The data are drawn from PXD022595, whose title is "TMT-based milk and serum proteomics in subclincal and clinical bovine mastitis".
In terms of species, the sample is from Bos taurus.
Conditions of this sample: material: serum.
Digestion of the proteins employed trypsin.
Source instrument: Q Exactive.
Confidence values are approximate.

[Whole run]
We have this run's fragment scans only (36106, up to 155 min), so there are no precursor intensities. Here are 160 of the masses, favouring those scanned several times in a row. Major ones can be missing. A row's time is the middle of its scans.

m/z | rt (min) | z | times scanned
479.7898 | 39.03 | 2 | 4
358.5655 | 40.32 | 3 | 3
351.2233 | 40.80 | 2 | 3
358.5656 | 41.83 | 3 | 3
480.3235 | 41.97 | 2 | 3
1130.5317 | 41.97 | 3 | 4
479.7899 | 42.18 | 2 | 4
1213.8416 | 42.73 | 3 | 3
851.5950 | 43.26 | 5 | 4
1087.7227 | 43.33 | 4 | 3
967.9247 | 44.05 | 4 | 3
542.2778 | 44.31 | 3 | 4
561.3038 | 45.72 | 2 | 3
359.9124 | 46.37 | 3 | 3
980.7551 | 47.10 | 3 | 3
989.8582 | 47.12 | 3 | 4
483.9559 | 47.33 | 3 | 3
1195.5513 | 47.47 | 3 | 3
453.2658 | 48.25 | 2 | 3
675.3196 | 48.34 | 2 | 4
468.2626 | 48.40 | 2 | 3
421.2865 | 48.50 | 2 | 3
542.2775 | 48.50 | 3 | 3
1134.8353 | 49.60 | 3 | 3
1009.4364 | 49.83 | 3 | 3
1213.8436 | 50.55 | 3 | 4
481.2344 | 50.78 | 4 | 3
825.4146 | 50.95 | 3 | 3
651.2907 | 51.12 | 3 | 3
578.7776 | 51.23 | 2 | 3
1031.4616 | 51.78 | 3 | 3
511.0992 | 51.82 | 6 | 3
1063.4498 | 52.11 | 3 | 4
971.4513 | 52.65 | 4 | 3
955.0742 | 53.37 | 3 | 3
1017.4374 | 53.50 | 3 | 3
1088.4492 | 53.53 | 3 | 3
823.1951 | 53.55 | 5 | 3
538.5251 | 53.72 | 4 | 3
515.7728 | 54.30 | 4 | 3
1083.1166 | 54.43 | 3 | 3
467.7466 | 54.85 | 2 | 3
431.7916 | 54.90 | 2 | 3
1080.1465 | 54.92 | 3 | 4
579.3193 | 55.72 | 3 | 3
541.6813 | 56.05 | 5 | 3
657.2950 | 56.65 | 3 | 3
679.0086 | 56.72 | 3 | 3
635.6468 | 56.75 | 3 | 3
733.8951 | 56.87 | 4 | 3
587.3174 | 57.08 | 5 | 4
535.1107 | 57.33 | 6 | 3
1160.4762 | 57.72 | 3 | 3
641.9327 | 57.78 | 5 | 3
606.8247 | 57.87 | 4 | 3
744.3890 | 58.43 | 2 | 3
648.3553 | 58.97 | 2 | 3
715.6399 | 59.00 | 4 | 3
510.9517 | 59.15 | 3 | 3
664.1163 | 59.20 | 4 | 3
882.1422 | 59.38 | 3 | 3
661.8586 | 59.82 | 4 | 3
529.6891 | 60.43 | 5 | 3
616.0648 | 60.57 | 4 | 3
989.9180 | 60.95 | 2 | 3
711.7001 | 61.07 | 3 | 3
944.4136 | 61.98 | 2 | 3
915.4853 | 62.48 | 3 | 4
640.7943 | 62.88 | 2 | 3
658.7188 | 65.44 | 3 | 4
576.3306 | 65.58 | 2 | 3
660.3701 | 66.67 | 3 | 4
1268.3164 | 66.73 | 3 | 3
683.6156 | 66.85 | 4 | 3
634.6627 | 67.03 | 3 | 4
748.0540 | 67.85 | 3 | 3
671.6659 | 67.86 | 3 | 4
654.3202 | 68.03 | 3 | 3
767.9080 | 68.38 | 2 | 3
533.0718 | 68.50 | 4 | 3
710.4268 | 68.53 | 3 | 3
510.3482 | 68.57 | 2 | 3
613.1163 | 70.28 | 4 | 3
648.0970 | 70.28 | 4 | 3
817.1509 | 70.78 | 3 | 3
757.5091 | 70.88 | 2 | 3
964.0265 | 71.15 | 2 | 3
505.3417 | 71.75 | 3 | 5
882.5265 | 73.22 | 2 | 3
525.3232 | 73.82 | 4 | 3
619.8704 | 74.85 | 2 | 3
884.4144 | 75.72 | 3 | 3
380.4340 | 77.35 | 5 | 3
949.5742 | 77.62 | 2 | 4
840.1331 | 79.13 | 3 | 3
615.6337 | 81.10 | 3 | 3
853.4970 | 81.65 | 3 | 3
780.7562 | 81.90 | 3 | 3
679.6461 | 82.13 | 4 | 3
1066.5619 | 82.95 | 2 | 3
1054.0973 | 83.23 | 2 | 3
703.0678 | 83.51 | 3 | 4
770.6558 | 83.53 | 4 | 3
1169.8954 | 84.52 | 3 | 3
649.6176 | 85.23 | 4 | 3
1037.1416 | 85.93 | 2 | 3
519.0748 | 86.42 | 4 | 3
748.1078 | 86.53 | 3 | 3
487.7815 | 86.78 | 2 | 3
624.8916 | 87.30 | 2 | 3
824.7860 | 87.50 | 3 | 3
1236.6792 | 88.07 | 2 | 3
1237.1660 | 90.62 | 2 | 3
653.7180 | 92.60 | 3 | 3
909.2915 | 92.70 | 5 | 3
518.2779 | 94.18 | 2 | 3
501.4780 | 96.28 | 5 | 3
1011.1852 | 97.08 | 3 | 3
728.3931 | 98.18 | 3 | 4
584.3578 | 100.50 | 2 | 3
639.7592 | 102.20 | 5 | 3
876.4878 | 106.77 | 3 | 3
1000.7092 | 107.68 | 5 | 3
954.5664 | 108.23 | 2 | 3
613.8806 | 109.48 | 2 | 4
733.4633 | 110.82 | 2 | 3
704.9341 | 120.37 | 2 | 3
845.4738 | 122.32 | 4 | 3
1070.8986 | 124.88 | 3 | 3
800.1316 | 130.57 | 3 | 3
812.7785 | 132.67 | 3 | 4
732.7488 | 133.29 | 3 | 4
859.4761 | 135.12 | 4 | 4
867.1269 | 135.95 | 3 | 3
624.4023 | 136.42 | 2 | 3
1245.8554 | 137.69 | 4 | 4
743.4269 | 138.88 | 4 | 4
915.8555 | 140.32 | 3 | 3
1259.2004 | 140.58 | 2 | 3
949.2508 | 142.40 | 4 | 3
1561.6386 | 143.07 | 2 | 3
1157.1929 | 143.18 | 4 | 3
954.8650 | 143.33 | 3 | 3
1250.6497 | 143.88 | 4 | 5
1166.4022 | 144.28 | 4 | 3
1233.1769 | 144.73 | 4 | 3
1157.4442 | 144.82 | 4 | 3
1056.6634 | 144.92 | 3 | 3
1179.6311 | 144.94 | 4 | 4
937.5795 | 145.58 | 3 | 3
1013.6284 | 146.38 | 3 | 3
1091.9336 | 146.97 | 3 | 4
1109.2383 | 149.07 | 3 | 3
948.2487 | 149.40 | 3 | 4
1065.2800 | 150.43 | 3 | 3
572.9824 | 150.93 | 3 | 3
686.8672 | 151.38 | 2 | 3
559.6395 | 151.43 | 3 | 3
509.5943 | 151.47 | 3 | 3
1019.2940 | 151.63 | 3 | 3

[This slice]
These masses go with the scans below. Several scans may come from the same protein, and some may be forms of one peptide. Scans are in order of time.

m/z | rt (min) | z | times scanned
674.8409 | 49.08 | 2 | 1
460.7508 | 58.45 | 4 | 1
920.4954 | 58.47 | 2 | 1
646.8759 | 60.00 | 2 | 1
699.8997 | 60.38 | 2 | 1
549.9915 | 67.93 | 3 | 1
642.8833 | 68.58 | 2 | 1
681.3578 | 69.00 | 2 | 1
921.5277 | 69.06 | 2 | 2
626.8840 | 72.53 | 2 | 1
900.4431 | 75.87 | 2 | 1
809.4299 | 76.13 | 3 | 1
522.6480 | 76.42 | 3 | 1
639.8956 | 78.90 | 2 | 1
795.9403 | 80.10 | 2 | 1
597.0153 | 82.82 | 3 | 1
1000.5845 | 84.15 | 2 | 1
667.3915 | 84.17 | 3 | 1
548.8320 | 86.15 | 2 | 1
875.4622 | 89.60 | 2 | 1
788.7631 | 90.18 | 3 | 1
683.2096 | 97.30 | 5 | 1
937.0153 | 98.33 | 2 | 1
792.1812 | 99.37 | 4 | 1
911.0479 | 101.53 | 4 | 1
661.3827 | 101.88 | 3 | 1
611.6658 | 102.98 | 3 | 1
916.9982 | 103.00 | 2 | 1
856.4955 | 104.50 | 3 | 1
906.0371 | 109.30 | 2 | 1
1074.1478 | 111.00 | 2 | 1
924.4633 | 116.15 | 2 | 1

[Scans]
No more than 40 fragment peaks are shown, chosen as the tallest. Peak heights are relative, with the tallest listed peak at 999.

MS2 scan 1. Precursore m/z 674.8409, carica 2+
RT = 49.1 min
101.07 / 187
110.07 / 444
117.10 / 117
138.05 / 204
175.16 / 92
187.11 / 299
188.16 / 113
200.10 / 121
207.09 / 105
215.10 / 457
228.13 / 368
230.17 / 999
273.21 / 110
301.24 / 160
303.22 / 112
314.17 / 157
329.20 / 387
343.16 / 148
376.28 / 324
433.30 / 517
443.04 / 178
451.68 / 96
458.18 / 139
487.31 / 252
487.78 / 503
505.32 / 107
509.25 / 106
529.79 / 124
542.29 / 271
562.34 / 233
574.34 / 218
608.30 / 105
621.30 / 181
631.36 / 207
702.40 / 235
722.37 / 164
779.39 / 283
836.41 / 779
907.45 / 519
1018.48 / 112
Proposed sequence: VDVQAGGC[+57.0215]EGK[+229.1629] 0.99
Source protein: Complement C4 (C4, P01030)
Labelled peaks:
| m/z | ion |
|---|---|
| 376.28 | y1 |
| 433.30 | y2 |
| 562.34 | y3 |
| 722.37 | y4 |
| 779.39 | y5 |
| 836.41 | y6 |
| 907.45 | y7 |
| 215.10 | b2 |
| 314.17 | b3 |
| 1018.48 | y8-NH3 |
| 509.25 | y8-H2O²⁺ |
| 187.11 | a2 |
| 343.16 | internal DVQ |
| 101.07 | imm(Q) |
| 230.17 | intact tag |

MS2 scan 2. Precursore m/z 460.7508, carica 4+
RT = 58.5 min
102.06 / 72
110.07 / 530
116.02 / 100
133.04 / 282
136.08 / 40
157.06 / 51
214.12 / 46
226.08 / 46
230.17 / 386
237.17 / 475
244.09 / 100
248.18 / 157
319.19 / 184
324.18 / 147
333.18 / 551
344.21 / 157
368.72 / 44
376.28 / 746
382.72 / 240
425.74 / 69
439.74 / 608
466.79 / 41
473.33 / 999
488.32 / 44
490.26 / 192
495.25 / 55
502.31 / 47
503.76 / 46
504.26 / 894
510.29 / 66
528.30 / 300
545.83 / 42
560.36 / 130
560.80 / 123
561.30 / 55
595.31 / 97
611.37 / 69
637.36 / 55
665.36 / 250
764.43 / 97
Proposed sequence: [+229.1629]-NPSHVNELC[+57.0215]SPK[+229.1629] 0.99
Source protein: Complement C4 (C4, P01030)
Labelled peaks:
| m/z | ion |
|---|---|
| 376.28 | y1 |
| 473.33 | y2 |
| 237.17 | y2²⁺ |
| 560.36 | y3 |
| 344.21 | b1 |
| 528.30 | b3 |
| 665.36 | b4 |
| 333.18 | b4²⁺ |
| 764.43 | b5 |
| 382.72 | b5²⁺ |
| 439.74 | b6²⁺ |
| 504.26 | b7²⁺ |
| 560.80 | b8²⁺ |
| 510.29 | b3-H2O |
| 324.18 | b4-H2O²⁺ |
| 495.25 | b7-H2O²⁺ |
| 637.36 | a4 |
| 214.12 | internal VN |
| 226.08 | internal NE-H2O |
| 244.09 | internal NE |
| 102.06 | imm(E) |
| 110.07 | imm(H) |
| 133.04 | imm(C(cam)) |
| 230.17 | intact tag |

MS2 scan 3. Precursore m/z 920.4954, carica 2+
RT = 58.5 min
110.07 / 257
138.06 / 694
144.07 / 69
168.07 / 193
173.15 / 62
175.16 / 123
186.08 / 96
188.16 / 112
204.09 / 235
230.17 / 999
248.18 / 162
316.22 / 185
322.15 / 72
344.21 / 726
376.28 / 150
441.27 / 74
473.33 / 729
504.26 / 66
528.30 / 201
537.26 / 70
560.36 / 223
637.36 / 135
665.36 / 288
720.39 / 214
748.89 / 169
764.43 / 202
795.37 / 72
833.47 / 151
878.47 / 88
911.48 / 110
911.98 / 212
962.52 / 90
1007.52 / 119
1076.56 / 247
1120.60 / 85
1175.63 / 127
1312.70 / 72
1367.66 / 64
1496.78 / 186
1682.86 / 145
The same neutral mass as scan 2, at another charge and at about the same time. The peaks in common include that scan's b1, b3, b4, b5, b7²⁺, y1, y2 and y3.
Proposed sequence: [+229.1629]-NPSHVNELC[+57.0215]SPK[+229.1629] 0.99
Source protein: Complement C4 (C4, P01030)
Labelled peaks:
| m/z | ion |
|---|---|
| 376.28 | y1 |
| 473.33 | y2 |
| 560.36 | y3 |
| 720.39 | y4 |
| 833.47 | y5 |
| 962.52 | y6 |
| 1076.56 | y7 |
| 1175.63 | y8 |
| 1312.70 | y9 |
| 1496.78 | y11 |
| 748.89 | y11²⁺ |
| 344.21 | b1 |
| 441.27 | b2 |
| 528.30 | b3 |
| 665.36 | b4 |
| 764.43 | b5 |
| 878.47 | b6 |
| 1007.52 | b7 |
| 504.26 | b7²⁺ |
| 1120.60 | b8 |
| 1367.66 | b10 |
| 316.22 | a1 |
| 637.36 | a4 |
| 911.48 | parent-H2O²⁺ |
| 911.98 | parent-NH3²⁺ |
| 322.15 | internal PSH |
| 110.07 | imm(H) |
| 230.17 | intact tag |

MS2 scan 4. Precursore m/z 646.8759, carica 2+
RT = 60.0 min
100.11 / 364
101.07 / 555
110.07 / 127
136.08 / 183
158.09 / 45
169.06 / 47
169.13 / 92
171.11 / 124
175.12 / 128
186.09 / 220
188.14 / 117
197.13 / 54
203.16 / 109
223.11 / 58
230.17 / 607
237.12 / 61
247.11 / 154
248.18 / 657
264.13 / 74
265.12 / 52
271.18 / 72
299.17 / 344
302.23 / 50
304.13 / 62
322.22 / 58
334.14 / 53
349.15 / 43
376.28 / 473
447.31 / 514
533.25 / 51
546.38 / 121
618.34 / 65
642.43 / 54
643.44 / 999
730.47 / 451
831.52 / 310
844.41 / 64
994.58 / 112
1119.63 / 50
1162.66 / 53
Proposed sequence: LGQYTSPVAK[+229.1629] 0.99
Source protein: Complement C4 (C4, P01030)
Labelled peaks:
| m/z | ion |
|---|---|
| 376.28 | y1 |
| 447.31 | y2 |
| 546.38 | y3 |
| 643.44 | y4 |
| 730.47 | y5 |
| 831.52 | y6 |
| 994.58 | y7 |
| 171.11 | b2 |
| 299.17 | b3 |
| 271.18 | a3 |
| 158.09 | internal GQ-CO |
| 169.13 | internal PV-CO |
| 186.09 | internal GQ |
| 197.13 | internal PV |
| 237.12 | internal YT-CO |
| 247.11 | internal YT-H2O |
| 265.12 | internal YT |
| 349.15 | internal GQY |
| 101.07 | imm(Q) |
| 136.08 | imm(Y) |
| 230.17 | intact tag |

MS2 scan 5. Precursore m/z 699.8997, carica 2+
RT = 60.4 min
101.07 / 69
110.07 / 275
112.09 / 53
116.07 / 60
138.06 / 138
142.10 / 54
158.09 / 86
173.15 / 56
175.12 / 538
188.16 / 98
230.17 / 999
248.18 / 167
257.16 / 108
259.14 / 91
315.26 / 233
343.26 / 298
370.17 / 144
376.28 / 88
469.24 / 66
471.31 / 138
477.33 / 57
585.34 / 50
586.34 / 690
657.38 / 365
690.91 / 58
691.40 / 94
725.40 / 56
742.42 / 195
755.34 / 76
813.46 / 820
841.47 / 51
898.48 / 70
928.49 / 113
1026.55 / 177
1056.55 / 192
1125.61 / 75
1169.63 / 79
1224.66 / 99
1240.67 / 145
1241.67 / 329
Proposed sequence: [+229.1629]-LQDAPSGQVVR 0.99
Source protein: Complement C4 (C4, P01030)
Labelled peaks:
| m/z | ion |
|---|---|
| 175.12 | y1 |
| 742.42 | y7 |
| 813.46 | y8 |
| 928.49 | y9 |
| 1056.55 | y10 |
| 343.26 | b1 |
| 471.31 | b2 |
| 586.34 | b3 |
| 657.38 | b4 |
| 841.47 | b6 |
| 898.48 | b7 |
| 1026.55 | b8 |
| 1125.61 | b9 |
| 158.09 | y1-NH3 |
| 257.16 | y2-NH3 |
| 725.40 | y7-NH3 |
| 315.26 | a1 |
| 370.17 | internal PSGQ |
| 469.24 | internal PSGQV |
| 101.07 | imm(Q) |
| 112.09 | imm(R-NH3) |
| 230.17 | intact tag |

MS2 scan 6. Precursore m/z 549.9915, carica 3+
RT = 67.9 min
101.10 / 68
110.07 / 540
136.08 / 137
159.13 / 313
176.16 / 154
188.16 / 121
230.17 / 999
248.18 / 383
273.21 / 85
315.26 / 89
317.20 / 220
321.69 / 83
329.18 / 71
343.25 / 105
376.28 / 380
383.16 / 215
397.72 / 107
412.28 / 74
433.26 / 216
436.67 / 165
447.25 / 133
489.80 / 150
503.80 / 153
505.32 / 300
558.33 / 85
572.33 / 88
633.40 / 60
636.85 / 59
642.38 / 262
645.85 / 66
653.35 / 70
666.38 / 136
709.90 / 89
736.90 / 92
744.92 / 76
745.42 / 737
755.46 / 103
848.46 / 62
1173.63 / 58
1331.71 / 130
Proposed sequence: unassigned

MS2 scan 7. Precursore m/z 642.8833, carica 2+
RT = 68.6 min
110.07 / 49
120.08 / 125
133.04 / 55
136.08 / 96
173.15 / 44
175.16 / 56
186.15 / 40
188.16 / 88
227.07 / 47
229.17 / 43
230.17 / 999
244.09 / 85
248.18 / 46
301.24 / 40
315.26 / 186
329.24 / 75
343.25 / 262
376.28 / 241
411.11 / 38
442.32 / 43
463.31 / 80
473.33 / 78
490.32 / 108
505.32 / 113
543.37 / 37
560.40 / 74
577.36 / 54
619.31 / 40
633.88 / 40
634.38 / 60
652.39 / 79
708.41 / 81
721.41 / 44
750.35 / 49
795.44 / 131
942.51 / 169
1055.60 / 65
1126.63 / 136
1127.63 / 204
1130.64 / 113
Proposed sequence: [+229.1629]-LFSGSTSK[+229.1629] 0.99
Source protein: Complement C4 (C4, P01030)
Labelled peaks:
| m/z | ion |
|---|---|
| 376.28 | y1 |
| 463.31 | y2 |
| 708.41 | y5 |
| 795.44 | y6 |
| 942.51 | y7 |
| 343.25 | b1 |
| 490.32 | b2 |
| 577.36 | b3 |
| 634.38 | b4 |
| 721.41 | b5 |
| 315.26 | a1 |
| 633.88 | parent-H2O²⁺ |
| 120.08 | imm(F) |
| 230.17 | intact tag |

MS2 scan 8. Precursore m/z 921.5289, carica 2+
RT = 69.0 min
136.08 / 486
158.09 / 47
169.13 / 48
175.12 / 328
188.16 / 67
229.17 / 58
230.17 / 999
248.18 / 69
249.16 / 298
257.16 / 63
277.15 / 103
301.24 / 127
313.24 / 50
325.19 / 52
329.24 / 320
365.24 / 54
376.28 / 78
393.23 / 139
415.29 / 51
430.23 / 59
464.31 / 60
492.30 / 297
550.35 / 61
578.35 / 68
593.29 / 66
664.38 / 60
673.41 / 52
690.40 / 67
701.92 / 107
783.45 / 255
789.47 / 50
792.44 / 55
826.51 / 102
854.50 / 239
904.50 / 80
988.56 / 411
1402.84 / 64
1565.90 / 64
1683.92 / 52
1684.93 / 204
Proposed sequence: YIYGK[+229.1629]PVQGVAYVR 0.99
Source protein: Complement C4 (C4, P01030)
Labelled peaks:
| m/z | ion |
|---|---|
| 175.12 | y1 |
| 664.38 | y6 |
| 792.44 | y7 |
| 988.56 | y9 |
| 673.41 | y10²⁺ |
| 1402.84 | y11 |
| 701.92 | y11²⁺ |
| 1565.90 | y12 |
| 783.45 | y12²⁺ |
| 277.15 | b2 |
| 854.50 | b5 |
| 158.09 | y1-NH3 |
| 257.16 | y2-NH3 |
| 249.16 | a2 |
| 826.51 | a5 |
| 325.19 | internal PVQ |
| 415.29 | internal GK[+229.1629] |
| 578.35 | internal YGK[+229.1629] |
| 136.08 | imm(Y) |
| 230.17 | intact tag |

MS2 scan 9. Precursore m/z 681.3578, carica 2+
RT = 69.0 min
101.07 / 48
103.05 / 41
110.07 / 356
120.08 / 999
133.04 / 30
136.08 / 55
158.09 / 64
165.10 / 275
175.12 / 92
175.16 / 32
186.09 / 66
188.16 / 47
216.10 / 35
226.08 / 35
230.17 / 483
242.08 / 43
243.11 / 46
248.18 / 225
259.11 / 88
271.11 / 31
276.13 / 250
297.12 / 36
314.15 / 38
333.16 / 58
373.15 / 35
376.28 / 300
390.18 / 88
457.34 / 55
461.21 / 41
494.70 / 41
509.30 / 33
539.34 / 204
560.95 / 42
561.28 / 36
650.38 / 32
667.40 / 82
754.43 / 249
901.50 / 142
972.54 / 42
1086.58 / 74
Proposed sequence: FQNAFSQYK[+229.1629] 0.99
Source protein: Conglutinin (CGN1, P23805)
Labelled peaks:
| m/z | ion |
|---|---|
| 376.28 | y1 |
| 539.34 | y2 |
| 667.40 | y3 |
| 754.43 | y4 |
| 901.50 | y5 |
| 972.54 | y6 |
| 1086.58 | y7 |
| 276.13 | b2 |
| 390.18 | b3 |
| 461.21 | b4 |
| 650.38 | y3-NH3 |
| 259.11 | b2-NH3 |
| 373.15 | b3-NH3 |
| 158.09 | internal NA-CO |
| 186.09 | internal NA |
| 216.10 | internal SQ |
| 243.11 | internal QN |
| 314.15 | internal QNA |
| 333.16 | internal NAF |
| 101.07 | imm(Q) |
| 120.08 | imm(F) |
| 136.08 | imm(Y) |
| 230.17 | intact tag |

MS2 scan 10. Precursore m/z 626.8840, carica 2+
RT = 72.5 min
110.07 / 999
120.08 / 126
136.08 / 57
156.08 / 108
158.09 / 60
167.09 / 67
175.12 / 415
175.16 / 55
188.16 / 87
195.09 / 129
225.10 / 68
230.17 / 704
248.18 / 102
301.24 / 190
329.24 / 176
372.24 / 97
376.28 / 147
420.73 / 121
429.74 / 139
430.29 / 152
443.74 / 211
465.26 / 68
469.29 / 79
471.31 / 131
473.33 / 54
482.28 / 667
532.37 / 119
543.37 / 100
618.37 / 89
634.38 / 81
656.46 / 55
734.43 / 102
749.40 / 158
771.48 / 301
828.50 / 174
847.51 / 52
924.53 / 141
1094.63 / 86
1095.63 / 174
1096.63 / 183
Proposed sequence: [+229.1629]-VTILDGHLR 0.99
Source protein: Conglutinin (CGN1, P23805)
Labelled peaks:
| m/z | ion |
|---|---|
| 175.12 | y1 |
| 482.28 | y4 |
| 924.53 | y8 |
| 329.24 | b1 |
| 430.29 | b2 |
| 543.37 | b3 |
| 656.46 | b4 |
| 771.48 | b5 |
| 828.50 | b6 |
| 158.09 | y1-NH3 |
| 465.26 | y4-NH3 |
| 301.24 | a1 |
| 618.37 | parent-NH3²⁺ |
| 167.09 | internal GH-CO |
| 195.09 | internal GH |
| 110.07 | imm(H) |
| 230.17 | intact tag |
Probably mixed in: [+229.1629]-AAVYNHFISDGVK[+229.1629]/3 at m/z 627.02, with b2 372.24, y1 376.28, b3 471.31, y3 532.37, b4 634.38, y5 734.43, y6 847.51

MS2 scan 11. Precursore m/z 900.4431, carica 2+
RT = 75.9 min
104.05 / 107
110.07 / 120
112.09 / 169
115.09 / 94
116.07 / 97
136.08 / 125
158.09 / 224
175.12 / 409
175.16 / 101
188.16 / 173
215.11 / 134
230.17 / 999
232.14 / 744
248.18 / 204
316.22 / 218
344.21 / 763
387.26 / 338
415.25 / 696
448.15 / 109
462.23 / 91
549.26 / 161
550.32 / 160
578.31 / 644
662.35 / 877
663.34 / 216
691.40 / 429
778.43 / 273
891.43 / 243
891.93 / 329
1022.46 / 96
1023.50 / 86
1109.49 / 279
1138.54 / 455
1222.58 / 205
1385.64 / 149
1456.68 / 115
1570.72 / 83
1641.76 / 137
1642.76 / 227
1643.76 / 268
Proposed sequence: [+229.1629]-NAYLSMNDISTEGR 0.99
Source protein: Conglutinin (CGN1, P23805)
Labelled peaks:
| m/z | ion |
|---|---|
| 175.12 | y1 |
| 232.14 | y2 |
| 462.23 | y4 |
| 549.26 | y5 |
| 662.35 | y6 |
| 1022.46 | y9 |
| 1109.49 | y10 |
| 1222.58 | y11 |
| 1385.64 | y12 |
| 1456.68 | y13 |
| 344.21 | b1 |
| 415.25 | b2 |
| 578.31 | b3 |
| 691.40 | b4 |
| 778.43 | b5 |
| 1138.54 | b8 |
| 158.09 | y1-NH3 |
| 215.11 | y2-NH3 |
| 316.22 | a1 |
| 387.26 | a2 |
| 550.32 | a3 |
| 891.43 | parent-H2O²⁺ |
| 891.93 | parent-NH3²⁺ |
| 448.15 | internal SMND |
| 104.05 | imm(M) |
| 112.09 | imm(R-NH3) |
| 136.08 | imm(Y) |
| 230.17 | intact tag |

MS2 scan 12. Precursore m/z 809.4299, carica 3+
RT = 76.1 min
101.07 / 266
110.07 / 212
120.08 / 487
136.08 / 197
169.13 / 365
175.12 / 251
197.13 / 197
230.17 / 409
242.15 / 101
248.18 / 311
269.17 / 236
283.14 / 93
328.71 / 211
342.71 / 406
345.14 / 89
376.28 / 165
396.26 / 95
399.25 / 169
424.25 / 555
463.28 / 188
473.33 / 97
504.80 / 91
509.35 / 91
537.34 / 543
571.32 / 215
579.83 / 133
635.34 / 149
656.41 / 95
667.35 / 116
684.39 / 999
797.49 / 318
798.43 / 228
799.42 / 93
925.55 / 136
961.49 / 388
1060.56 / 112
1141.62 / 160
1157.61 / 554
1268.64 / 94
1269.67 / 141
Proposed sequence: [+229.1629]-GHLFLQTDQPVYNPGQQVR 0.99
Source protein: a variant or close relative of Complement C4 (C4, P01030)
Labelled peaks:
| m/z | ion |
|---|---|
| 175.12 | y1 |
| 798.43 | y7 |
| 961.49 | y8 |
| 1060.56 | y9 |
| 1157.61 | y10 |
| 424.25 | b2 |
| 537.34 | b3 |
| 269.17 | b3²⁺ |
| 342.71 | b4²⁺ |
| 797.49 | b5 |
| 399.25 | b5²⁺ |
| 925.55 | b6 |
| 463.28 | b6²⁺ |
| 1141.62 | b8 |
| 571.32 | b8²⁺ |
| 635.34 | b9²⁺ |
| 667.35 | y6-NH3 |
| 1268.64 | y11-NH3 |
| 504.80 | b7-H2O²⁺ |
| 396.26 | a2 |
| 169.13 | internal PV-CO |
| 197.13 | internal PV |
| 242.15 | internal LQ |
| 283.14 | internal PGQ |
| 345.14 | internal QTD |
| 101.07 | imm(Q) |
| 110.07 | imm(H) |
| 120.08 | imm(F) |
| 136.08 | imm(Y) |
| 230.17 | intact tag |

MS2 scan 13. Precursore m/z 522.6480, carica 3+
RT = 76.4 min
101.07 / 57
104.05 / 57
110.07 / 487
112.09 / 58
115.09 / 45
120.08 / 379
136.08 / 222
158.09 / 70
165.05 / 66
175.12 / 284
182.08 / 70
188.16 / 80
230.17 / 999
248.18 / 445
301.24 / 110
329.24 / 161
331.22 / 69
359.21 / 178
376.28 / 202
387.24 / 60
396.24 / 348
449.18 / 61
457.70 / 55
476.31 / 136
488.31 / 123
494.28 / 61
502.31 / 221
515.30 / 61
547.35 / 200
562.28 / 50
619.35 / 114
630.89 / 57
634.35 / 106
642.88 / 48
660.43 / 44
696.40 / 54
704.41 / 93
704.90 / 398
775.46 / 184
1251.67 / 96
Proposed sequence: [+229.1629]-VFALDQK[+229.1629]MR 0.99
Source protein: Complement C4 (C4, P01030)
Labelled peaks:
| m/z | ion |
|---|---|
| 175.12 | y1 |
| 396.24 | y4²⁺ |
| 619.35 | y8²⁺ |
| 329.24 | b1 |
| 476.31 | b2 |
| 547.35 | b3 |
| 660.43 | b4 |
| 775.46 | b5 |
| 630.89 | b7²⁺ |
| 158.09 | y1-NH3 |
| 301.24 | a1 |
| 101.07 | imm(Q) |
| 104.05 | imm(M) |
| 112.09 | imm(R-NH3) |
| 120.08 | imm(F) |
| 230.17 | intact tag |

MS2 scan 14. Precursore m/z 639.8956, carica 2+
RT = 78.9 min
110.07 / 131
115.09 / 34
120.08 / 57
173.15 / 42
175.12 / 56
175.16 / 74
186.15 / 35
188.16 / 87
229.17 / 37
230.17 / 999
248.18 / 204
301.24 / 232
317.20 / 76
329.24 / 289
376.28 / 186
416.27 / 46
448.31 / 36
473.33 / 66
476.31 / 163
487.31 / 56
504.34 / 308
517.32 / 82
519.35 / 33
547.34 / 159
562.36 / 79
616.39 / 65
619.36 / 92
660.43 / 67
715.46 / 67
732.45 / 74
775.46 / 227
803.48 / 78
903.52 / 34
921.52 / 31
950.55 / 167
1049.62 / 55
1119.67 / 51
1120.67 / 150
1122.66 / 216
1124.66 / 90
Against scan 13, the neutral mass is about 287.15 Da lighter. Recurring here: scan 13's b1, b2, b3, b4 and b5.
Proposed sequence: [+229.1629]-VFALDQK[+229.1629] 0.99
Source protein: Complement C4 (C4, P01030)
Labelled peaks:
| m/z | ion |
|---|---|
| 376.28 | y1 |
| 504.34 | y2 |
| 619.36 | y3 |
| 732.45 | y4 |
| 803.48 | y5 |
| 950.55 | y6 |
| 329.24 | b1 |
| 476.31 | b2 |
| 547.34 | b3 |
| 660.43 | b4 |
| 775.46 | b5 |
| 903.52 | b6 |
| 487.31 | y2-NH3 |
| 301.24 | a1 |
| 448.31 | a2 |
| 519.35 | a3 |
| 120.08 | imm(F) |
| 230.17 | intact tag |

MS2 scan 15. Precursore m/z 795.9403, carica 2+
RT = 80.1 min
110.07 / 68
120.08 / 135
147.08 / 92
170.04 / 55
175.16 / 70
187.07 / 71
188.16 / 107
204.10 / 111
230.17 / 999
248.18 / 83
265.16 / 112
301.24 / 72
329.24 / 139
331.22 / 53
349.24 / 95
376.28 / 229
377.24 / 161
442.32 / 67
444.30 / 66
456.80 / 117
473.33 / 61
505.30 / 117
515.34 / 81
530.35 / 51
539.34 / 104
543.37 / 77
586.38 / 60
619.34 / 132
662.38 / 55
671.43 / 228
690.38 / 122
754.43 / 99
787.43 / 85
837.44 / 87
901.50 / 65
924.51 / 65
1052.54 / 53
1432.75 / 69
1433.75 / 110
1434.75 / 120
Relative to scan 9, this peptide measures about 229.16 Da heavier. Shared peaks include that scan's y1, y2, y4 and y5. Shifted by that mass: that scan's b2 to 505.30, b3 to 619.34, b4 to 690.38.
Proposed sequence: [+229.1629]-FQNAFSQYK[+229.1629] 0.99
Source protein: Conglutinin (CGN1, P23805)
Labelled peaks:
| m/z | ion |
|---|---|
| 376.28 | y1 |
| 539.34 | y2 |
| 754.43 | y4 |
| 901.50 | y5 |
| 377.24 | b1 |
| 505.30 | b2 |
| 619.34 | b3 |
| 690.38 | b4 |
| 837.44 | b5 |
| 1052.54 | b7 |
| 349.24 | a1 |
| 662.38 | a4 |
| 787.43 | parent-NH3²⁺ |
| 120.08 | imm(F) |
| 230.17 | intact tag |

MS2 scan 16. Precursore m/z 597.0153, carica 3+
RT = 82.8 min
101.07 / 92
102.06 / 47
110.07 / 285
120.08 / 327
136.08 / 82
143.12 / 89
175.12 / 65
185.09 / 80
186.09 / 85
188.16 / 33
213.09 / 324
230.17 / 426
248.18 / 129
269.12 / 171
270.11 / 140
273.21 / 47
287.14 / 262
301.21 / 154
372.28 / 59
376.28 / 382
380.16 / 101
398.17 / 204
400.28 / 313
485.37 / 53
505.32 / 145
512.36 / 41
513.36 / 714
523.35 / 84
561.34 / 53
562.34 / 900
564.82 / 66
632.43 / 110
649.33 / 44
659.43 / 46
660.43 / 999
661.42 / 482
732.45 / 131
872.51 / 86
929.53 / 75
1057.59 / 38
Proposed sequence: [+229.1629]-AVLFPDGQAVGEK[+229.1629] 0.99
Source protein: Conglutinin (CGN1, P23805) (or a close relative)
Labelled peaks:
| m/z | ion |
|---|---|
| 376.28 | y1 |
| 505.32 | y2 |
| 562.34 | y3 |
| 732.45 | y5 |
| 301.21 | b1 |
| 400.28 | b2 |
| 513.36 | b3 |
| 660.43 | b4 |
| 872.51 | b6 |
| 929.53 | b7 |
| 1057.59 | b8 |
| 273.21 | a1 |
| 372.28 | a2 |
| 485.37 | a3 |
| 632.43 | a4 |
| 185.09 | internal PD-CO |
| 186.09 | internal GQ |
| 213.09 | internal PD |
| 270.11 | internal PDG |
| 398.17 | internal PDGQ |
| 101.07 | imm(Q) |
| 102.06 | imm(E) |
| 120.08 | imm(F) |
| 230.17 | intact tag |

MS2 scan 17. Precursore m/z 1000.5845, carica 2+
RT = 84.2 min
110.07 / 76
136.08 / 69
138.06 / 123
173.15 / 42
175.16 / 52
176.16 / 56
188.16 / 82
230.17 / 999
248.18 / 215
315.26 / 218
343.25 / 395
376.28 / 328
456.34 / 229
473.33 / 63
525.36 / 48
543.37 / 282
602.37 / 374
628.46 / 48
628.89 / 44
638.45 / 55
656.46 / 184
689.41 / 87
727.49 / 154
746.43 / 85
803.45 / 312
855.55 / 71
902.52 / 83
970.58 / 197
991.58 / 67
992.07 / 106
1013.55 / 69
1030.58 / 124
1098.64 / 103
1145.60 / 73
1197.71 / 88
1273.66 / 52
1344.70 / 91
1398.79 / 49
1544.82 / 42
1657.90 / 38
Proposed sequence: [+229.1629]-ILSLAQDQVGGSPEK[+229.1629] 0.90
Source protein: a variant or close relative of Complement C4 (C4, P01030)
Labelled peaks:
| m/z | ion |
|---|---|
| 376.28 | y1 |
| 602.37 | y3 |
| 689.41 | y4 |
| 746.43 | y5 |
| 803.45 | y6 |
| 902.52 | y7 |
| 1030.58 | y8 |
| 1145.60 | y9 |
| 1273.66 | y10 |
| 1344.70 | y11 |
| 1544.82 | y13 |
| 1657.90 | y14 |
| 343.25 | b1 |
| 456.34 | b2 |
| 543.37 | b3 |
| 656.46 | b4 |
| 727.49 | b5 |
| 855.55 | b6 |
| 970.58 | b7 |
| 1098.64 | b8 |
| 1197.71 | b9 |
| 1398.79 | b12 |
| 1013.55 | y8-NH3 |
| 525.36 | b3-H2O |
| 638.45 | b4-H2O |
| 315.26 | a1 |
| 628.46 | a4 |
| 991.58 | parent-H2O²⁺ |
| 992.07 | parent-NH3²⁺ |
| 230.17 | intact tag |

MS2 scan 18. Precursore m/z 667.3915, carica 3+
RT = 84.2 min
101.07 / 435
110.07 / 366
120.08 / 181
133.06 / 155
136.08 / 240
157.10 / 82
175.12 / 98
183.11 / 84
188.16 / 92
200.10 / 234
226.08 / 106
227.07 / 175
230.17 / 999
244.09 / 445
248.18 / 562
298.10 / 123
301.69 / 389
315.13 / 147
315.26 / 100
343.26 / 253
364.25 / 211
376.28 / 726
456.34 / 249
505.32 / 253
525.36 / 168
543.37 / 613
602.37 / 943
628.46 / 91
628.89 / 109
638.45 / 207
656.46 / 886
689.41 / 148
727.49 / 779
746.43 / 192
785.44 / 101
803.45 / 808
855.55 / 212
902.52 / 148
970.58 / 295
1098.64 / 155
The same neutral mass as scan 17, at another charge and at about the same time. Recurring here: scan 17's b7, b8, y1, y3, y4, y5, y6 and y7.
Proposed sequence: [+229.1629]-ILSLAQDQVGGSPEK[+229.1629] 0.90
Source protein: a variant or close relative of Complement C4 (C4, P01030)
Labelled peaks:
| m/z | ion |
|---|---|
| 376.28 | y1 |
| 505.32 | y2 |
| 602.37 | y3 |
| 301.69 | y3²⁺ |
| 689.41 | y4 |
| 746.43 | y5 |
| 803.45 | y6 |
| 902.52 | y7 |
| 343.26 | b1 |
| 456.34 | b2 |
| 543.37 | b3 |
| 656.46 | b4 |
| 727.49 | b5 |
| 855.55 | b6 |
| 970.58 | b7 |
| 1098.64 | b8 |
| 785.44 | y6-H2O |
| 525.36 | b3-H2O |
| 638.45 | b4-H2O |
| 315.26 | a1 |
| 628.46 | a4 |
| 157.10 | internal VG |
| 200.10 | internal AQ |
| 244.09 | internal QD |
| 315.13 | internal AQD |
| 101.07 | imm(Q) |
| 230.17 | intact tag |

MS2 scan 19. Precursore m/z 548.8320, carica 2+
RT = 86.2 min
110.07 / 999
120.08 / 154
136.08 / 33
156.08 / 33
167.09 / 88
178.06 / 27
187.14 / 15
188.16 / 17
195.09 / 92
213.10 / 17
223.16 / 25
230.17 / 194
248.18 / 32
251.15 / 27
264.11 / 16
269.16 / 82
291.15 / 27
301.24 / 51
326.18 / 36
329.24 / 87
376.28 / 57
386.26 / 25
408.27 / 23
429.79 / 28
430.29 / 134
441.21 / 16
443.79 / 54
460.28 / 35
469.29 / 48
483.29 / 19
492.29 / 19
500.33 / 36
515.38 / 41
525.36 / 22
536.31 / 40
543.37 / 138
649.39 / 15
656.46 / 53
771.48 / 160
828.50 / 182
Compared with scan 10, this peptide measures about 156.10 Da lighter. The peaks in common include scan 10's b1, b2, b3, b4, b5 and b6. Moved by the same mass: that scan's y4 to 326.18 (y3 here).
Proposed sequence: [+229.1629]-VTILDGHL 0.99
Source protein: Conglutinin (CGN1, P23805)
Labelled peaks:
| m/z | ion |
|---|---|
| 269.16 | y2 |
| 326.18 | y3 |
| 441.21 | y4 |
| 329.24 | b1 |
| 430.29 | b2 |
| 543.37 | b3 |
| 656.46 | b4 |
| 771.48 | b5 |
| 828.50 | b6 |
| 483.29 | b7²⁺ |
| 251.15 | y2-H2O |
| 525.36 | b3-H2O |
| 301.24 | a1 |
| 515.38 | a3 |
| 167.09 | internal GH-CO |
| 195.09 | internal GH |
| 110.07 | imm(H) |
| 230.17 | intact tag |

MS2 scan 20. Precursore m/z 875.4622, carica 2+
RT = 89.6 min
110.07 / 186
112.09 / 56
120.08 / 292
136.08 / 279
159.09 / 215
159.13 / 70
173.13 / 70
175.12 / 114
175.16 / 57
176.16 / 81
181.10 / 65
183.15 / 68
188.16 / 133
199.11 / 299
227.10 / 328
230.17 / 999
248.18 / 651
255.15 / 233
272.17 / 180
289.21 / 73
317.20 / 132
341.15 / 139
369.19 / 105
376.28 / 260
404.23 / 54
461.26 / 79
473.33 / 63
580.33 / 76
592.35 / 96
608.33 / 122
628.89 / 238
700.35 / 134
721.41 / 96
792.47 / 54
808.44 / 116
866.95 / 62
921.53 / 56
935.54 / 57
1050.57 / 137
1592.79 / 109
Proposed sequence: [+229.1629]-SSGFLSIEWQNPR 0.99
Source protein: Complement C4 (C4, P01030)
Labelled peaks:
| m/z | ion |
|---|---|
| 175.12 | y1 |
| 272.17 | y2 |
| 700.35 | y5 |
| 317.20 | b1 |
| 404.23 | b2 |
| 461.26 | b3 |
| 608.33 | b4 |
| 721.41 | b5 |
| 808.44 | b6 |
| 921.53 | b7 |
| 1050.57 | b8 |
| 255.15 | y2-NH3 |
| 369.19 | y3-NH3 |
| 289.21 | a1 |
| 580.33 | a4 |
| 866.95 | parent-NH3²⁺ |
| 112.09 | imm(R-NH3) |
| 120.08 | imm(F) |
| 159.09 | imm(W) |
| 230.17 | intact tag |

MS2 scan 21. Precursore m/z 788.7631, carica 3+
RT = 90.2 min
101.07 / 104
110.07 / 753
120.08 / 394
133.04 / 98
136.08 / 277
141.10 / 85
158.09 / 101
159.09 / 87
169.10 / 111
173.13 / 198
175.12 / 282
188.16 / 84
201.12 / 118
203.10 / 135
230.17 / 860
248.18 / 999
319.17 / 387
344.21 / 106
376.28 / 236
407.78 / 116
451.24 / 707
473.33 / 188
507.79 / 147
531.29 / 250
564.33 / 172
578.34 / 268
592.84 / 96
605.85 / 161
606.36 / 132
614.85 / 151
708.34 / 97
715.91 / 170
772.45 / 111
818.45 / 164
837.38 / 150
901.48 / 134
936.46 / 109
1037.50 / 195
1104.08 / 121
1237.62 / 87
Proposed sequence: [+229.1629]-MRPATDILTVTVENSQGFR 0.90
Source protein: Complement C4 (C4, P01030)
Labelled peaks:
| m/z | ion |
|---|---|
| 175.12 | y1 |
| 708.34 | y6 |
| 837.38 | y7 |
| 936.46 | y8 |
| 1037.50 | y9 |
| 1237.62 | y11 |
| 901.48 | b6 |
| 451.24 | b6²⁺ |
| 507.79 | b7²⁺ |
| 564.33 | b8²⁺ |
| 614.85 | b9²⁺ |
| 158.09 | y1-NH3 |
| 605.85 | b9-H2O²⁺ |
| 101.07 | imm(Q) |
| 120.08 | imm(F) |
| 230.17 | intact tag |

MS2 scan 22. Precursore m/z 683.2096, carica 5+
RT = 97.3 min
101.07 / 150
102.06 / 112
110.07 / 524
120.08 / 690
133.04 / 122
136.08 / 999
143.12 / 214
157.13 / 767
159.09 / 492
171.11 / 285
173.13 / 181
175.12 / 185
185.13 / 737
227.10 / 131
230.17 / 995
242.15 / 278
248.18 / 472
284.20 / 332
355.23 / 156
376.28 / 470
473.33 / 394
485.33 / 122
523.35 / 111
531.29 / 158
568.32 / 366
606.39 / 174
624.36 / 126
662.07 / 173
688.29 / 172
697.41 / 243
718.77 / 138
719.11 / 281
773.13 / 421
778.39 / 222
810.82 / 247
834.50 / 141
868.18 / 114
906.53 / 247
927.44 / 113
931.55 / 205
Proposed sequence: ALVALGAVDTALYAVGGK[+229.1629]SHK[+229.1629]PLDMVK[+229.1629] 0.99
Source protein: Complement C4 (C4, P01030)
Labelled peaks:
| m/z | ion |
|---|---|
| 376.28 | y1 |
| 606.39 | y3 |
| 834.50 | y5 |
| 931.55 | y6 |
| 662.07 | y12³⁺ |
| 718.77 | y14³⁺ |
| 773.13 | y15³⁺ |
| 810.82 | y16³⁺ |
| 868.18 | y18³⁺ |
| 906.53 | y19³⁺ |
| 185.13 | b2 |
| 284.20 | b3 |
| 355.23 | b4 |
| 157.13 | a2 |
| 143.12 | internal VA-CO |
| 171.11 | internal VA |
| 242.15 | internal ALG |
| 110.07 | imm(H) |
| 136.08 | imm(Y) |
| 230.17 | intact tag |
| 719.11 | y14³⁺ M+1 |

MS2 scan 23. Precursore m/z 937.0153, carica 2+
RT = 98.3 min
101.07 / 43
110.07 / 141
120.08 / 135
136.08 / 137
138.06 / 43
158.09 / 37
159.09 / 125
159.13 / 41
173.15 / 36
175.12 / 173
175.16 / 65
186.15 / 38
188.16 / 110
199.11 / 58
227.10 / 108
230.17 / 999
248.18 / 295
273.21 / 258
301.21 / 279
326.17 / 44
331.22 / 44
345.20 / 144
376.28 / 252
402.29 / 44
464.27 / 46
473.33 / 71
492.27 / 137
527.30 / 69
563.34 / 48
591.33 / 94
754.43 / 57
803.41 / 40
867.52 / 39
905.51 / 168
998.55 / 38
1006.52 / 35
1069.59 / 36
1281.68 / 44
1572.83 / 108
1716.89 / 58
Proposed sequence: [+229.1629]-APEVQLMVQSSWLR 0.90
Source protein: a variant or close relative of Complement C4 (C4, P01030)
Labelled peaks:
| m/z | ion |
|---|---|
| 175.12 | y1 |
| 1006.52 | y8 |
| 1572.83 | y13 |
| 301.21 | b1 |
| 527.30 | b3 |
| 754.43 | b5 |
| 867.52 | b6 |
| 998.55 | b7 |
| 158.09 | y1-NH3 |
| 273.21 | a1 |
| 326.17 | internal PEV |
| 101.07 | imm(Q) |
| 159.09 | imm(W) |
| 230.17 | intact tag |

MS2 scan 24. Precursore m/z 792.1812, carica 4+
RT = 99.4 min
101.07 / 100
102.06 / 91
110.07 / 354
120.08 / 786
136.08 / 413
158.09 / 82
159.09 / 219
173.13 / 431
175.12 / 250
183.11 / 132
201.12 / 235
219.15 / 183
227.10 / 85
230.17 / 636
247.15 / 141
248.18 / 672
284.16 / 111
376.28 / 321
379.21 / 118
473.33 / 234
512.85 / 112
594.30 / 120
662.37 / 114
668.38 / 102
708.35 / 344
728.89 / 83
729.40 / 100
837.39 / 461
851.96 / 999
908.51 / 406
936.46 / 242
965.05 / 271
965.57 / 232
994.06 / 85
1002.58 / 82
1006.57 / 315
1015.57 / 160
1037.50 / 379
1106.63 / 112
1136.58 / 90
Compared with scan 21, this peptide measures about 801.43 Da heavier. Recurring here: that scan's y1, y6, y7, y8 and y9. Shifted by that mass, divided by the ion's charge: scan 21's b6²⁺ to 851.96 (b13²⁺ here), b7²⁺ to 908.51 (b14²⁺ here), b8²⁺ to 965.05 (b15²⁺ here), b9²⁺ to 1015.57 (b16²⁺ here).
Proposed sequence: VFALDQK[+229.1629]MRPATDILTVTVENSQGFR 0.90
Source protein: Complement C4 (C4, P01030)
Labelled peaks:
| m/z | ion |
|---|---|
| 175.12 | y1 |
| 379.21 | y3 |
| 594.30 | y5 |
| 708.35 | y6 |
| 837.39 | y7 |
| 936.46 | y8 |
| 1037.50 | y9 |
| 1136.58 | y10 |
| 247.15 | b2 |
| 851.96 | b13²⁺ |
| 908.51 | b14²⁺ |
| 965.05 | b15²⁺ |
| 1015.57 | b16²⁺ |
| 158.09 | y1-NH3 |
| 1006.57 | b16-H2O²⁺ |
| 1106.63 | b18-H2O²⁺ |
| 219.15 | a2 |
| 173.13 | internal TV-CO |
| 183.11 | internal TV-H2O |
| 201.12 | internal TV |
| 101.07 | imm(Q) |
| 102.06 | imm(E) |
| 120.08 | imm(F) |
| 230.17 | intact tag |

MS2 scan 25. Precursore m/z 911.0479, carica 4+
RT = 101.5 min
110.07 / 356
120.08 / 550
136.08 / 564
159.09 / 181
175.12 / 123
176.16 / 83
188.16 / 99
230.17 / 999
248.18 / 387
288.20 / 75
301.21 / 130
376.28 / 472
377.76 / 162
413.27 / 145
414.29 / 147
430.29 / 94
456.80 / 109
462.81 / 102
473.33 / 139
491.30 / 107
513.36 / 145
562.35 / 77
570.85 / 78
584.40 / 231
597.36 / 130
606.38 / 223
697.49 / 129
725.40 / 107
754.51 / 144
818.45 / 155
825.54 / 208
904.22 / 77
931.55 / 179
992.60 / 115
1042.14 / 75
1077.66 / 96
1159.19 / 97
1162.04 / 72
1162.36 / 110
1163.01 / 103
Against scan 22, the neutral mass is about 229.15 Da heavier. Recurring here: that scan's y1, y3 and y6. Moved by the same mass: scan 22's b4 to 584.40.
Proposed sequence: [+229.1629]-ALVALGAVDTALYAVGGK[+229.1629]SHK[+229.1629]PLDMVK[+229.1629] 0.99
Source protein: Complement C4 (C4, P01030)
Labelled peaks:
| m/z | ion |
|---|---|
| 376.28 | y1 |
| 606.38 | y3 |
| 931.55 | y6 |
| 992.60 | y12²⁺ |
| 1042.14 | y13²⁺ |
| 1077.66 | y14²⁺ |
| 1159.19 | y15²⁺ |
| 301.21 | b1 |
| 414.29 | b2 |
| 513.36 | b3 |
| 584.40 | b4 |
| 697.49 | b5 |
| 754.51 | b6 |
| 825.54 | b7 |
| 904.22 | b21³⁺ |
| 110.07 | imm(H) |
| 136.08 | imm(Y) |
| 230.17 | intact tag |

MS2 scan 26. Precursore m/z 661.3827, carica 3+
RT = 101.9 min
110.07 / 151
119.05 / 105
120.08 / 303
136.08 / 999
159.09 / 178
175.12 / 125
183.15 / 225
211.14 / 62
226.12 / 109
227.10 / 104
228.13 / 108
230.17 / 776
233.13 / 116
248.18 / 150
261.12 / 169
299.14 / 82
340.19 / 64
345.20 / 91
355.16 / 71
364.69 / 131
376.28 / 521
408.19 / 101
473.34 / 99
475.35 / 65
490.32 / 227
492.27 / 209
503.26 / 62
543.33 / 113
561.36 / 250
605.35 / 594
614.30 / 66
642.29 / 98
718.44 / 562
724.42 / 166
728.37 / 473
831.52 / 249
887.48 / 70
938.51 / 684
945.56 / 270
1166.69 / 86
Proposed sequence: [+229.1629]-DFILLNVPIPQEQAR 0.99
Source protein: a variant or close relative of Complement C4 (C4, P01030)
Labelled peaks:
| m/z | ion |
|---|---|
| 175.12 | y1 |
| 503.26 | y4 |
| 728.37 | y6 |
| 364.69 | y6²⁺ |
| 938.51 | y8 |
| 345.20 | b1 |
| 492.27 | b2 |
| 605.35 | b3 |
| 718.44 | b4 |
| 831.52 | b5 |
| 945.56 | b6 |
| 614.30 | y5-NH3 |
| 183.15 | internal PI-CO |
| 211.14 | internal PI |
| 226.12 | internal PQ |
| 228.13 | internal LN |
| 355.16 | internal PQE |
| 120.08 | imm(F) |
| 230.17 | intact tag |

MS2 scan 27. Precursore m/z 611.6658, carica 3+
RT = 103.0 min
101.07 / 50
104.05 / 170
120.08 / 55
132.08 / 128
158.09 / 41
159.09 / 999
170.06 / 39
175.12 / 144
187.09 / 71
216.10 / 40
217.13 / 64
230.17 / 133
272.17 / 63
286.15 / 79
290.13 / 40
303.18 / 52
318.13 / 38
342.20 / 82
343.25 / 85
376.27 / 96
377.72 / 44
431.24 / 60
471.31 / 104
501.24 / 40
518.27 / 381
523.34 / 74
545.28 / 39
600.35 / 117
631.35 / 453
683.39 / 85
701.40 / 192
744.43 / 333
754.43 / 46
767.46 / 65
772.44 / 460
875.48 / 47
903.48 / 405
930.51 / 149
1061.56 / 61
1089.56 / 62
Proposed sequence: [+229.1629]-LQETAMWLLSQQR 0.99
Source protein: a variant or close relative of Complement C4 (C4, P01030)
Labelled peaks:
| m/z | ion |
|---|---|
| 175.12 | y1 |
| 303.18 | y2 |
| 431.24 | y3 |
| 518.27 | y4 |
| 631.35 | y5 |
| 744.43 | y6 |
| 930.51 | y7 |
| 1061.56 | y8 |
| 343.25 | b1 |
| 471.31 | b2 |
| 600.35 | b3 |
| 701.40 | b4 |
| 772.44 | b5 |
| 903.48 | b6 |
| 1089.56 | b7 |
| 158.09 | y1-NH3 |
| 286.15 | y2-NH3 |
| 501.24 | y4-NH3 |
| 683.39 | b4-H2O |
| 754.43 | b5-H2O |
| 875.48 | a6 |
| 216.10 | internal SQ |
| 290.13 | internal MW-CO |
| 318.13 | internal MW |
| 101.07 | imm(Q) |
| 104.05 | imm(M) |
| 159.09 | imm(W) |
| 230.17 | intact tag |

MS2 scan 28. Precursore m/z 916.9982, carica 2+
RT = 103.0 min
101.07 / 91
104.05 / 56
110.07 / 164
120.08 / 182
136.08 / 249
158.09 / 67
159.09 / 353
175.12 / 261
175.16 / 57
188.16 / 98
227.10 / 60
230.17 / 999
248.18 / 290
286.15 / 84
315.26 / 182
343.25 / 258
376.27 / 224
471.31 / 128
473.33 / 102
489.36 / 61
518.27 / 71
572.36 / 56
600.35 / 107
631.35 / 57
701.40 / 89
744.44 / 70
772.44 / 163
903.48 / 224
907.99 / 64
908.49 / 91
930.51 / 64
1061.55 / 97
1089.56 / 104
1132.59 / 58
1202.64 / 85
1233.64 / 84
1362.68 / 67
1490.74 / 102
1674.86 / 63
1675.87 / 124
Same neutral mass as scan 27, in a different charge state and at about the same time. The peaks in common include scan 27's b6, b7, y1, y4, y5, y6, y7 and y8.
Proposed sequence: [+229.1629]-LQETAMWLLSQQR 0.99
Source protein: a variant or close relative of Complement C4 (C4, P01030)
Labelled peaks:
| m/z | ion |
|---|---|
| 175.12 | y1 |
| 518.27 | y4 |
| 631.35 | y5 |
| 744.44 | y6 |
| 930.51 | y7 |
| 1061.55 | y8 |
| 1132.59 | y9 |
| 1233.64 | y10 |
| 1362.68 | y11 |
| 1490.74 | y12 |
| 343.25 | b1 |
| 471.31 | b2 |
| 600.35 | b3 |
| 701.40 | b4 |
| 772.44 | b5 |
| 903.48 | b6 |
| 1089.56 | b7 |
| 1202.64 | b8 |
| 158.09 | y1-NH3 |
| 286.15 | y2-NH3 |
| 315.26 | a1 |
| 572.36 | a3 |
| 907.99 | parent-H2O²⁺ |
| 908.49 | parent-NH3²⁺ |
| 101.07 | imm(Q) |
| 104.05 | imm(M) |
| 159.09 | imm(W) |
| 230.17 | intact tag |

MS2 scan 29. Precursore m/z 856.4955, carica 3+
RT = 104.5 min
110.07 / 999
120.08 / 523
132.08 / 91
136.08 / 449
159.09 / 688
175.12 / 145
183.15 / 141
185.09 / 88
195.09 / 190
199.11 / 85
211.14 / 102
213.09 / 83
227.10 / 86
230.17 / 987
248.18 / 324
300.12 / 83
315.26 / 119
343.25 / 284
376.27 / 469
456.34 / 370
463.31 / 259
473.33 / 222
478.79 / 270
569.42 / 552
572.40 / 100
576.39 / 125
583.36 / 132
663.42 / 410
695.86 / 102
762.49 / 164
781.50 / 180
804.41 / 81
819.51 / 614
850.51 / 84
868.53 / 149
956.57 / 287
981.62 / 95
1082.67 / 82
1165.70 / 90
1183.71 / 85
Proposed sequence: [+229.1629]-LLLPDSLTTWEIHGVSLSK[+229.1629] 0.90
Source protein: a variant or close relative of Complement C4 (C4, P01030)
Labelled peaks:
| m/z | ion |
|---|---|
| 376.27 | y1 |
| 463.31 | y2 |
| 576.39 | y3 |
| 663.42 | y4 |
| 762.49 | y5 |
| 819.51 | y6 |
| 956.57 | y7 |
| 478.79 | y7²⁺ |
| 343.25 | b1 |
| 456.34 | b2 |
| 569.42 | b3 |
| 781.50 | b5 |
| 868.53 | b6 |
| 981.62 | b7 |
| 1082.67 | b8 |
| 1183.71 | b9 |
| 850.51 | b6-H2O |
| 1165.70 | b9-H2O |
| 315.26 | a1 |
| 183.15 | internal LP-CO |
| 185.09 | internal PD-CO |
| 195.09 | internal HG |
| 211.14 | internal LP |
| 213.09 | internal PD |
| 300.12 | internal PDS |
| 110.07 | imm(H) |
| 159.09 | imm(W) |
| 230.17 | intact tag |

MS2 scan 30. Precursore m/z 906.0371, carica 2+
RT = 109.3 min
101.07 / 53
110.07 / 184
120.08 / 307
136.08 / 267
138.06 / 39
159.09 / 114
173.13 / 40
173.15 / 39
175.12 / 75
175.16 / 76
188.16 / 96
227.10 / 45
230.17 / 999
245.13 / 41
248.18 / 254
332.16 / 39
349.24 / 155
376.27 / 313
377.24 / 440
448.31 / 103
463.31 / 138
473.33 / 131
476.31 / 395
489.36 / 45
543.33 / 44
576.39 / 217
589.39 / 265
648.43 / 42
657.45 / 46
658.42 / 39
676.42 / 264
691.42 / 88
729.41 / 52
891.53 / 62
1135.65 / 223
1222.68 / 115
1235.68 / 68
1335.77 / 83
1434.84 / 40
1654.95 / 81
Proposed sequence: [+229.1629]-FVLSPFSLDLSK[+229.1629] 0.99
Source protein: a variant or close relative of Complement C4 (C4, P01030)
Labelled peaks:
| m/z | ion |
|---|---|
| 376.27 | y1 |
| 463.31 | y2 |
| 576.39 | y3 |
| 691.42 | y4 |
| 891.53 | y6 |
| 1135.65 | y8 |
| 1222.68 | y9 |
| 1335.77 | y10 |
| 1434.84 | y11 |
| 377.24 | b1 |
| 476.31 | b2 |
| 589.39 | b3 |
| 676.42 | b4 |
| 1235.68 | b9 |
| 658.42 | b4-H2O |
| 349.24 | a1 |
| 448.31 | a2 |
| 648.43 | a4 |
| 245.13 | internal PF |
| 332.16 | internal SPF |
| 120.08 | imm(F) |
| 230.17 | intact tag |

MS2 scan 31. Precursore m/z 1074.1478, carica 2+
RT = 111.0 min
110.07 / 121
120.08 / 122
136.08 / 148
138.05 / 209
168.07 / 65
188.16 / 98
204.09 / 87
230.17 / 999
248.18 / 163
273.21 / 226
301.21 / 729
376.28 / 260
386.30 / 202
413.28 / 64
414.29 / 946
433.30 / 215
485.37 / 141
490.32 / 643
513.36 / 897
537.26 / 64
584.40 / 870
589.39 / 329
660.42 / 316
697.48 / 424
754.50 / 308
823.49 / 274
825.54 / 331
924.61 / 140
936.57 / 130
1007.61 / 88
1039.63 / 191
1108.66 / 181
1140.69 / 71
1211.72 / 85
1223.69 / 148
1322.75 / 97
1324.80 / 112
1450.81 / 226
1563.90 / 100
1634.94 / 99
Against scan 25, the neutral mass is about 1493.88 Da lighter. Recurring here: that scan's b1, b2, b3, b4, b5, b6, b7 and y1.
Proposed sequence: [+229.1629]-ALVALGAVDTALYAVGGK[+229.1629] 0.99
Source protein: Complement C4 (C4, P01030)
Labelled peaks:
| m/z | ion |
|---|---|
| 376.28 | y1 |
| 433.30 | y2 |
| 490.32 | y3 |
| 589.39 | y4 |
| 660.42 | y5 |
| 823.49 | y6 |
| 936.57 | y7 |
| 1007.61 | y8 |
| 1108.66 | y9 |
| 1223.69 | y10 |
| 1322.75 | y11 |
| 1450.81 | y13 |
| 1563.90 | y14 |
| 1634.94 | y15 |
| 301.21 | b1 |
| 414.29 | b2 |
| 513.36 | b3 |
| 584.40 | b4 |
| 697.48 | b5 |
| 754.50 | b6 |
| 825.54 | b7 |
| 924.61 | b8 |
| 1039.63 | b9 |
| 1140.69 | b10 |
| 1211.72 | b11 |
| 1324.80 | b12 |
| 273.21 | a1 |
| 386.30 | a2 |
| 485.37 | a3 |
| 136.08 | imm(Y) |
| 230.17 | intact tag |

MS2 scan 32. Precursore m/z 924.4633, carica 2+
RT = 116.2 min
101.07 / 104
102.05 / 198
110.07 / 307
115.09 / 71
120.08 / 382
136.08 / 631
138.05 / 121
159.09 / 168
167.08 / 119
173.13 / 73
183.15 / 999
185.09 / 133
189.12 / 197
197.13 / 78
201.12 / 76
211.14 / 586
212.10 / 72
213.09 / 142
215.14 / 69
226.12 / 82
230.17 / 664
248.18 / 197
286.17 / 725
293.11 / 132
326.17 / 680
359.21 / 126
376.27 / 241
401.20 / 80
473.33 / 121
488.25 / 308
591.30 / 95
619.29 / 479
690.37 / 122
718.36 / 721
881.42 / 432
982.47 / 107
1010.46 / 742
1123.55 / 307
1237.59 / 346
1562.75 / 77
Proposed sequence: [+229.1629]-EEMVYELNPLDPLG 0.99
Source protein: Complement C4 (C4, P01030)
Labelled peaks:
| m/z | ion |
|---|---|
| 189.12 | y2 |
| 286.17 | y3 |
| 401.20 | y4 |
| 359.21 | b1 |
| 488.25 | b2 |
| 619.29 | b3 |
| 718.36 | b4 |
| 881.42 | b5 |
| 1010.46 | b6 |
| 1123.55 | b7 |
| 1237.59 | b8 |
| 1562.75 | b11 |
| 591.30 | a3 |
| 690.37 | a4 |
| 982.47 | a6 |
| 183.15 | internal PL-CO |
| 185.09 | internal DP-CO |
| 211.14 | internal PL |
| 212.10 | internal NP |
| 213.09 | internal DP |
| 293.11 | internal YE |
| 326.17 | internal PLD |
| 102.05 | imm(E) |
| 136.08 | imm(Y) |
| 230.17 | intact tag |

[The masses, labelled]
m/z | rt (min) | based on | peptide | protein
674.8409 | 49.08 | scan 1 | VDVQAGGC[+57.0215]EGK[+229.1629] | C4
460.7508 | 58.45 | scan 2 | [+229.1629]-NPSHVNELC[+57.0215]SPK[+229.1629] | C4
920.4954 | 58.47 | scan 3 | [+229.1629]-NPSHVNELC[+57.0215]SPK[+229.1629] | C4
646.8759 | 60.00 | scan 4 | LGQYTSPVAK[+229.1629] | C4
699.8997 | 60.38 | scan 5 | [+229.1629]-LQDAPSGQVVR | C4
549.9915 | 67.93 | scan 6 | unknown | -
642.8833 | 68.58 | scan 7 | [+229.1629]-LFSGSTSK[+229.1629] | C4
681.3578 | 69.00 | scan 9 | FQNAFSQYK[+229.1629] | CGN1
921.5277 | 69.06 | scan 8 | YIYGK[+229.1629]PVQGVAYVR | C4
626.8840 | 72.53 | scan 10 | [+229.1629]-VTILDGHLR | CGN1
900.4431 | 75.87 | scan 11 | [+229.1629]-NAYLSMNDISTEGR | CGN1
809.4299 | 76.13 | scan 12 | [+229.1629]-GHLFLQTDQPVYNPGQQVR | a variant or close relative of C4
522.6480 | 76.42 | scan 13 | [+229.1629]-VFALDQK[+229.1629]MR | C4
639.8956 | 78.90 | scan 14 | [+229.1629]-VFALDQK[+229.1629] | C4
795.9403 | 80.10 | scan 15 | [+229.1629]-FQNAFSQYK[+229.1629] | CGN1
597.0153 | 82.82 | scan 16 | [+229.1629]-AVLFPDGQAVGEK[+229.1629] | CGN1 (or a close relative)
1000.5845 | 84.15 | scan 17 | [+229.1629]-ILSLAQDQVGGSPEK[+229.1629] | a variant or close relative of C4
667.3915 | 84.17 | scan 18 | [+229.1629]-ILSLAQDQVGGSPEK[+229.1629] | a variant or close relative of C4
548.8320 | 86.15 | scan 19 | [+229.1629]-VTILDGHL | CGN1
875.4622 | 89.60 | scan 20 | [+229.1629]-SSGFLSIEWQNPR | C4
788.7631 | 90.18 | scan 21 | [+229.1629]-MRPATDILTVTVENSQGFR | C4
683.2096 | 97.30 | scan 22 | ALVALGAVDTALYAVGGK[+229.1629]SHK[+229.1629]PLDMVK[+229.1629] | C4
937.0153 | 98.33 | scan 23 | [+229.1629]-APEVQLMVQSSWLR | a variant or close relative of C4
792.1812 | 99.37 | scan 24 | VFALDQK[+229.1629]MRPATDILTVTVENSQGFR | C4
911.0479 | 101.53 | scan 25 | [+229.1629]-ALVALGAVDTALYAVGGK[+229.1629]SHK[+229.1629]PLDMVK[+229.1629] | C4
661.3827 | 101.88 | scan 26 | [+229.1629]-DFILLNVPIPQEQAR | a variant or close relative of C4
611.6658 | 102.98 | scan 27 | [+229.1629]-LQETAMWLLSQQR | a variant or close relative of C4
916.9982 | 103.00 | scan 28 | [+229.1629]-LQETAMWLLSQQR | a variant or close relative of C4
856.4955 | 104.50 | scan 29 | [+229.1629]-LLLPDSLTTWEIHGVSLSK[+229.1629] | a variant or close relative of C4
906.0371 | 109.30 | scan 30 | [+229.1629]-FVLSPFSLDLSK[+229.1629] | a variant or close relative of C4
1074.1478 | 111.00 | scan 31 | [+229.1629]-ALVALGAVDTALYAVGGK[+229.1629] | C4
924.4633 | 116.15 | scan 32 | [+229.1629]-EEMVYELNPLDPLG | C4

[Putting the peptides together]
- Scans 1, 2, 3, 4, 5, 7, 8, 12, 13, 14, 17, 18, 20, 21, 22, 23, 24, 25, 26, 27, 28, 29, 30, 31 and 32: 21 peptides of Complement C4 (C4, P01030) or of its close relatives.
- Scans 9, 10, 11, 15, 16 and 19: 5 peptides of Conglutinin (CGN1, P23805). These scans cover residues 225-233, 235-243, 245-257 and 304-317 of its 371 residues. 1 of the peptides could also come from a close relative.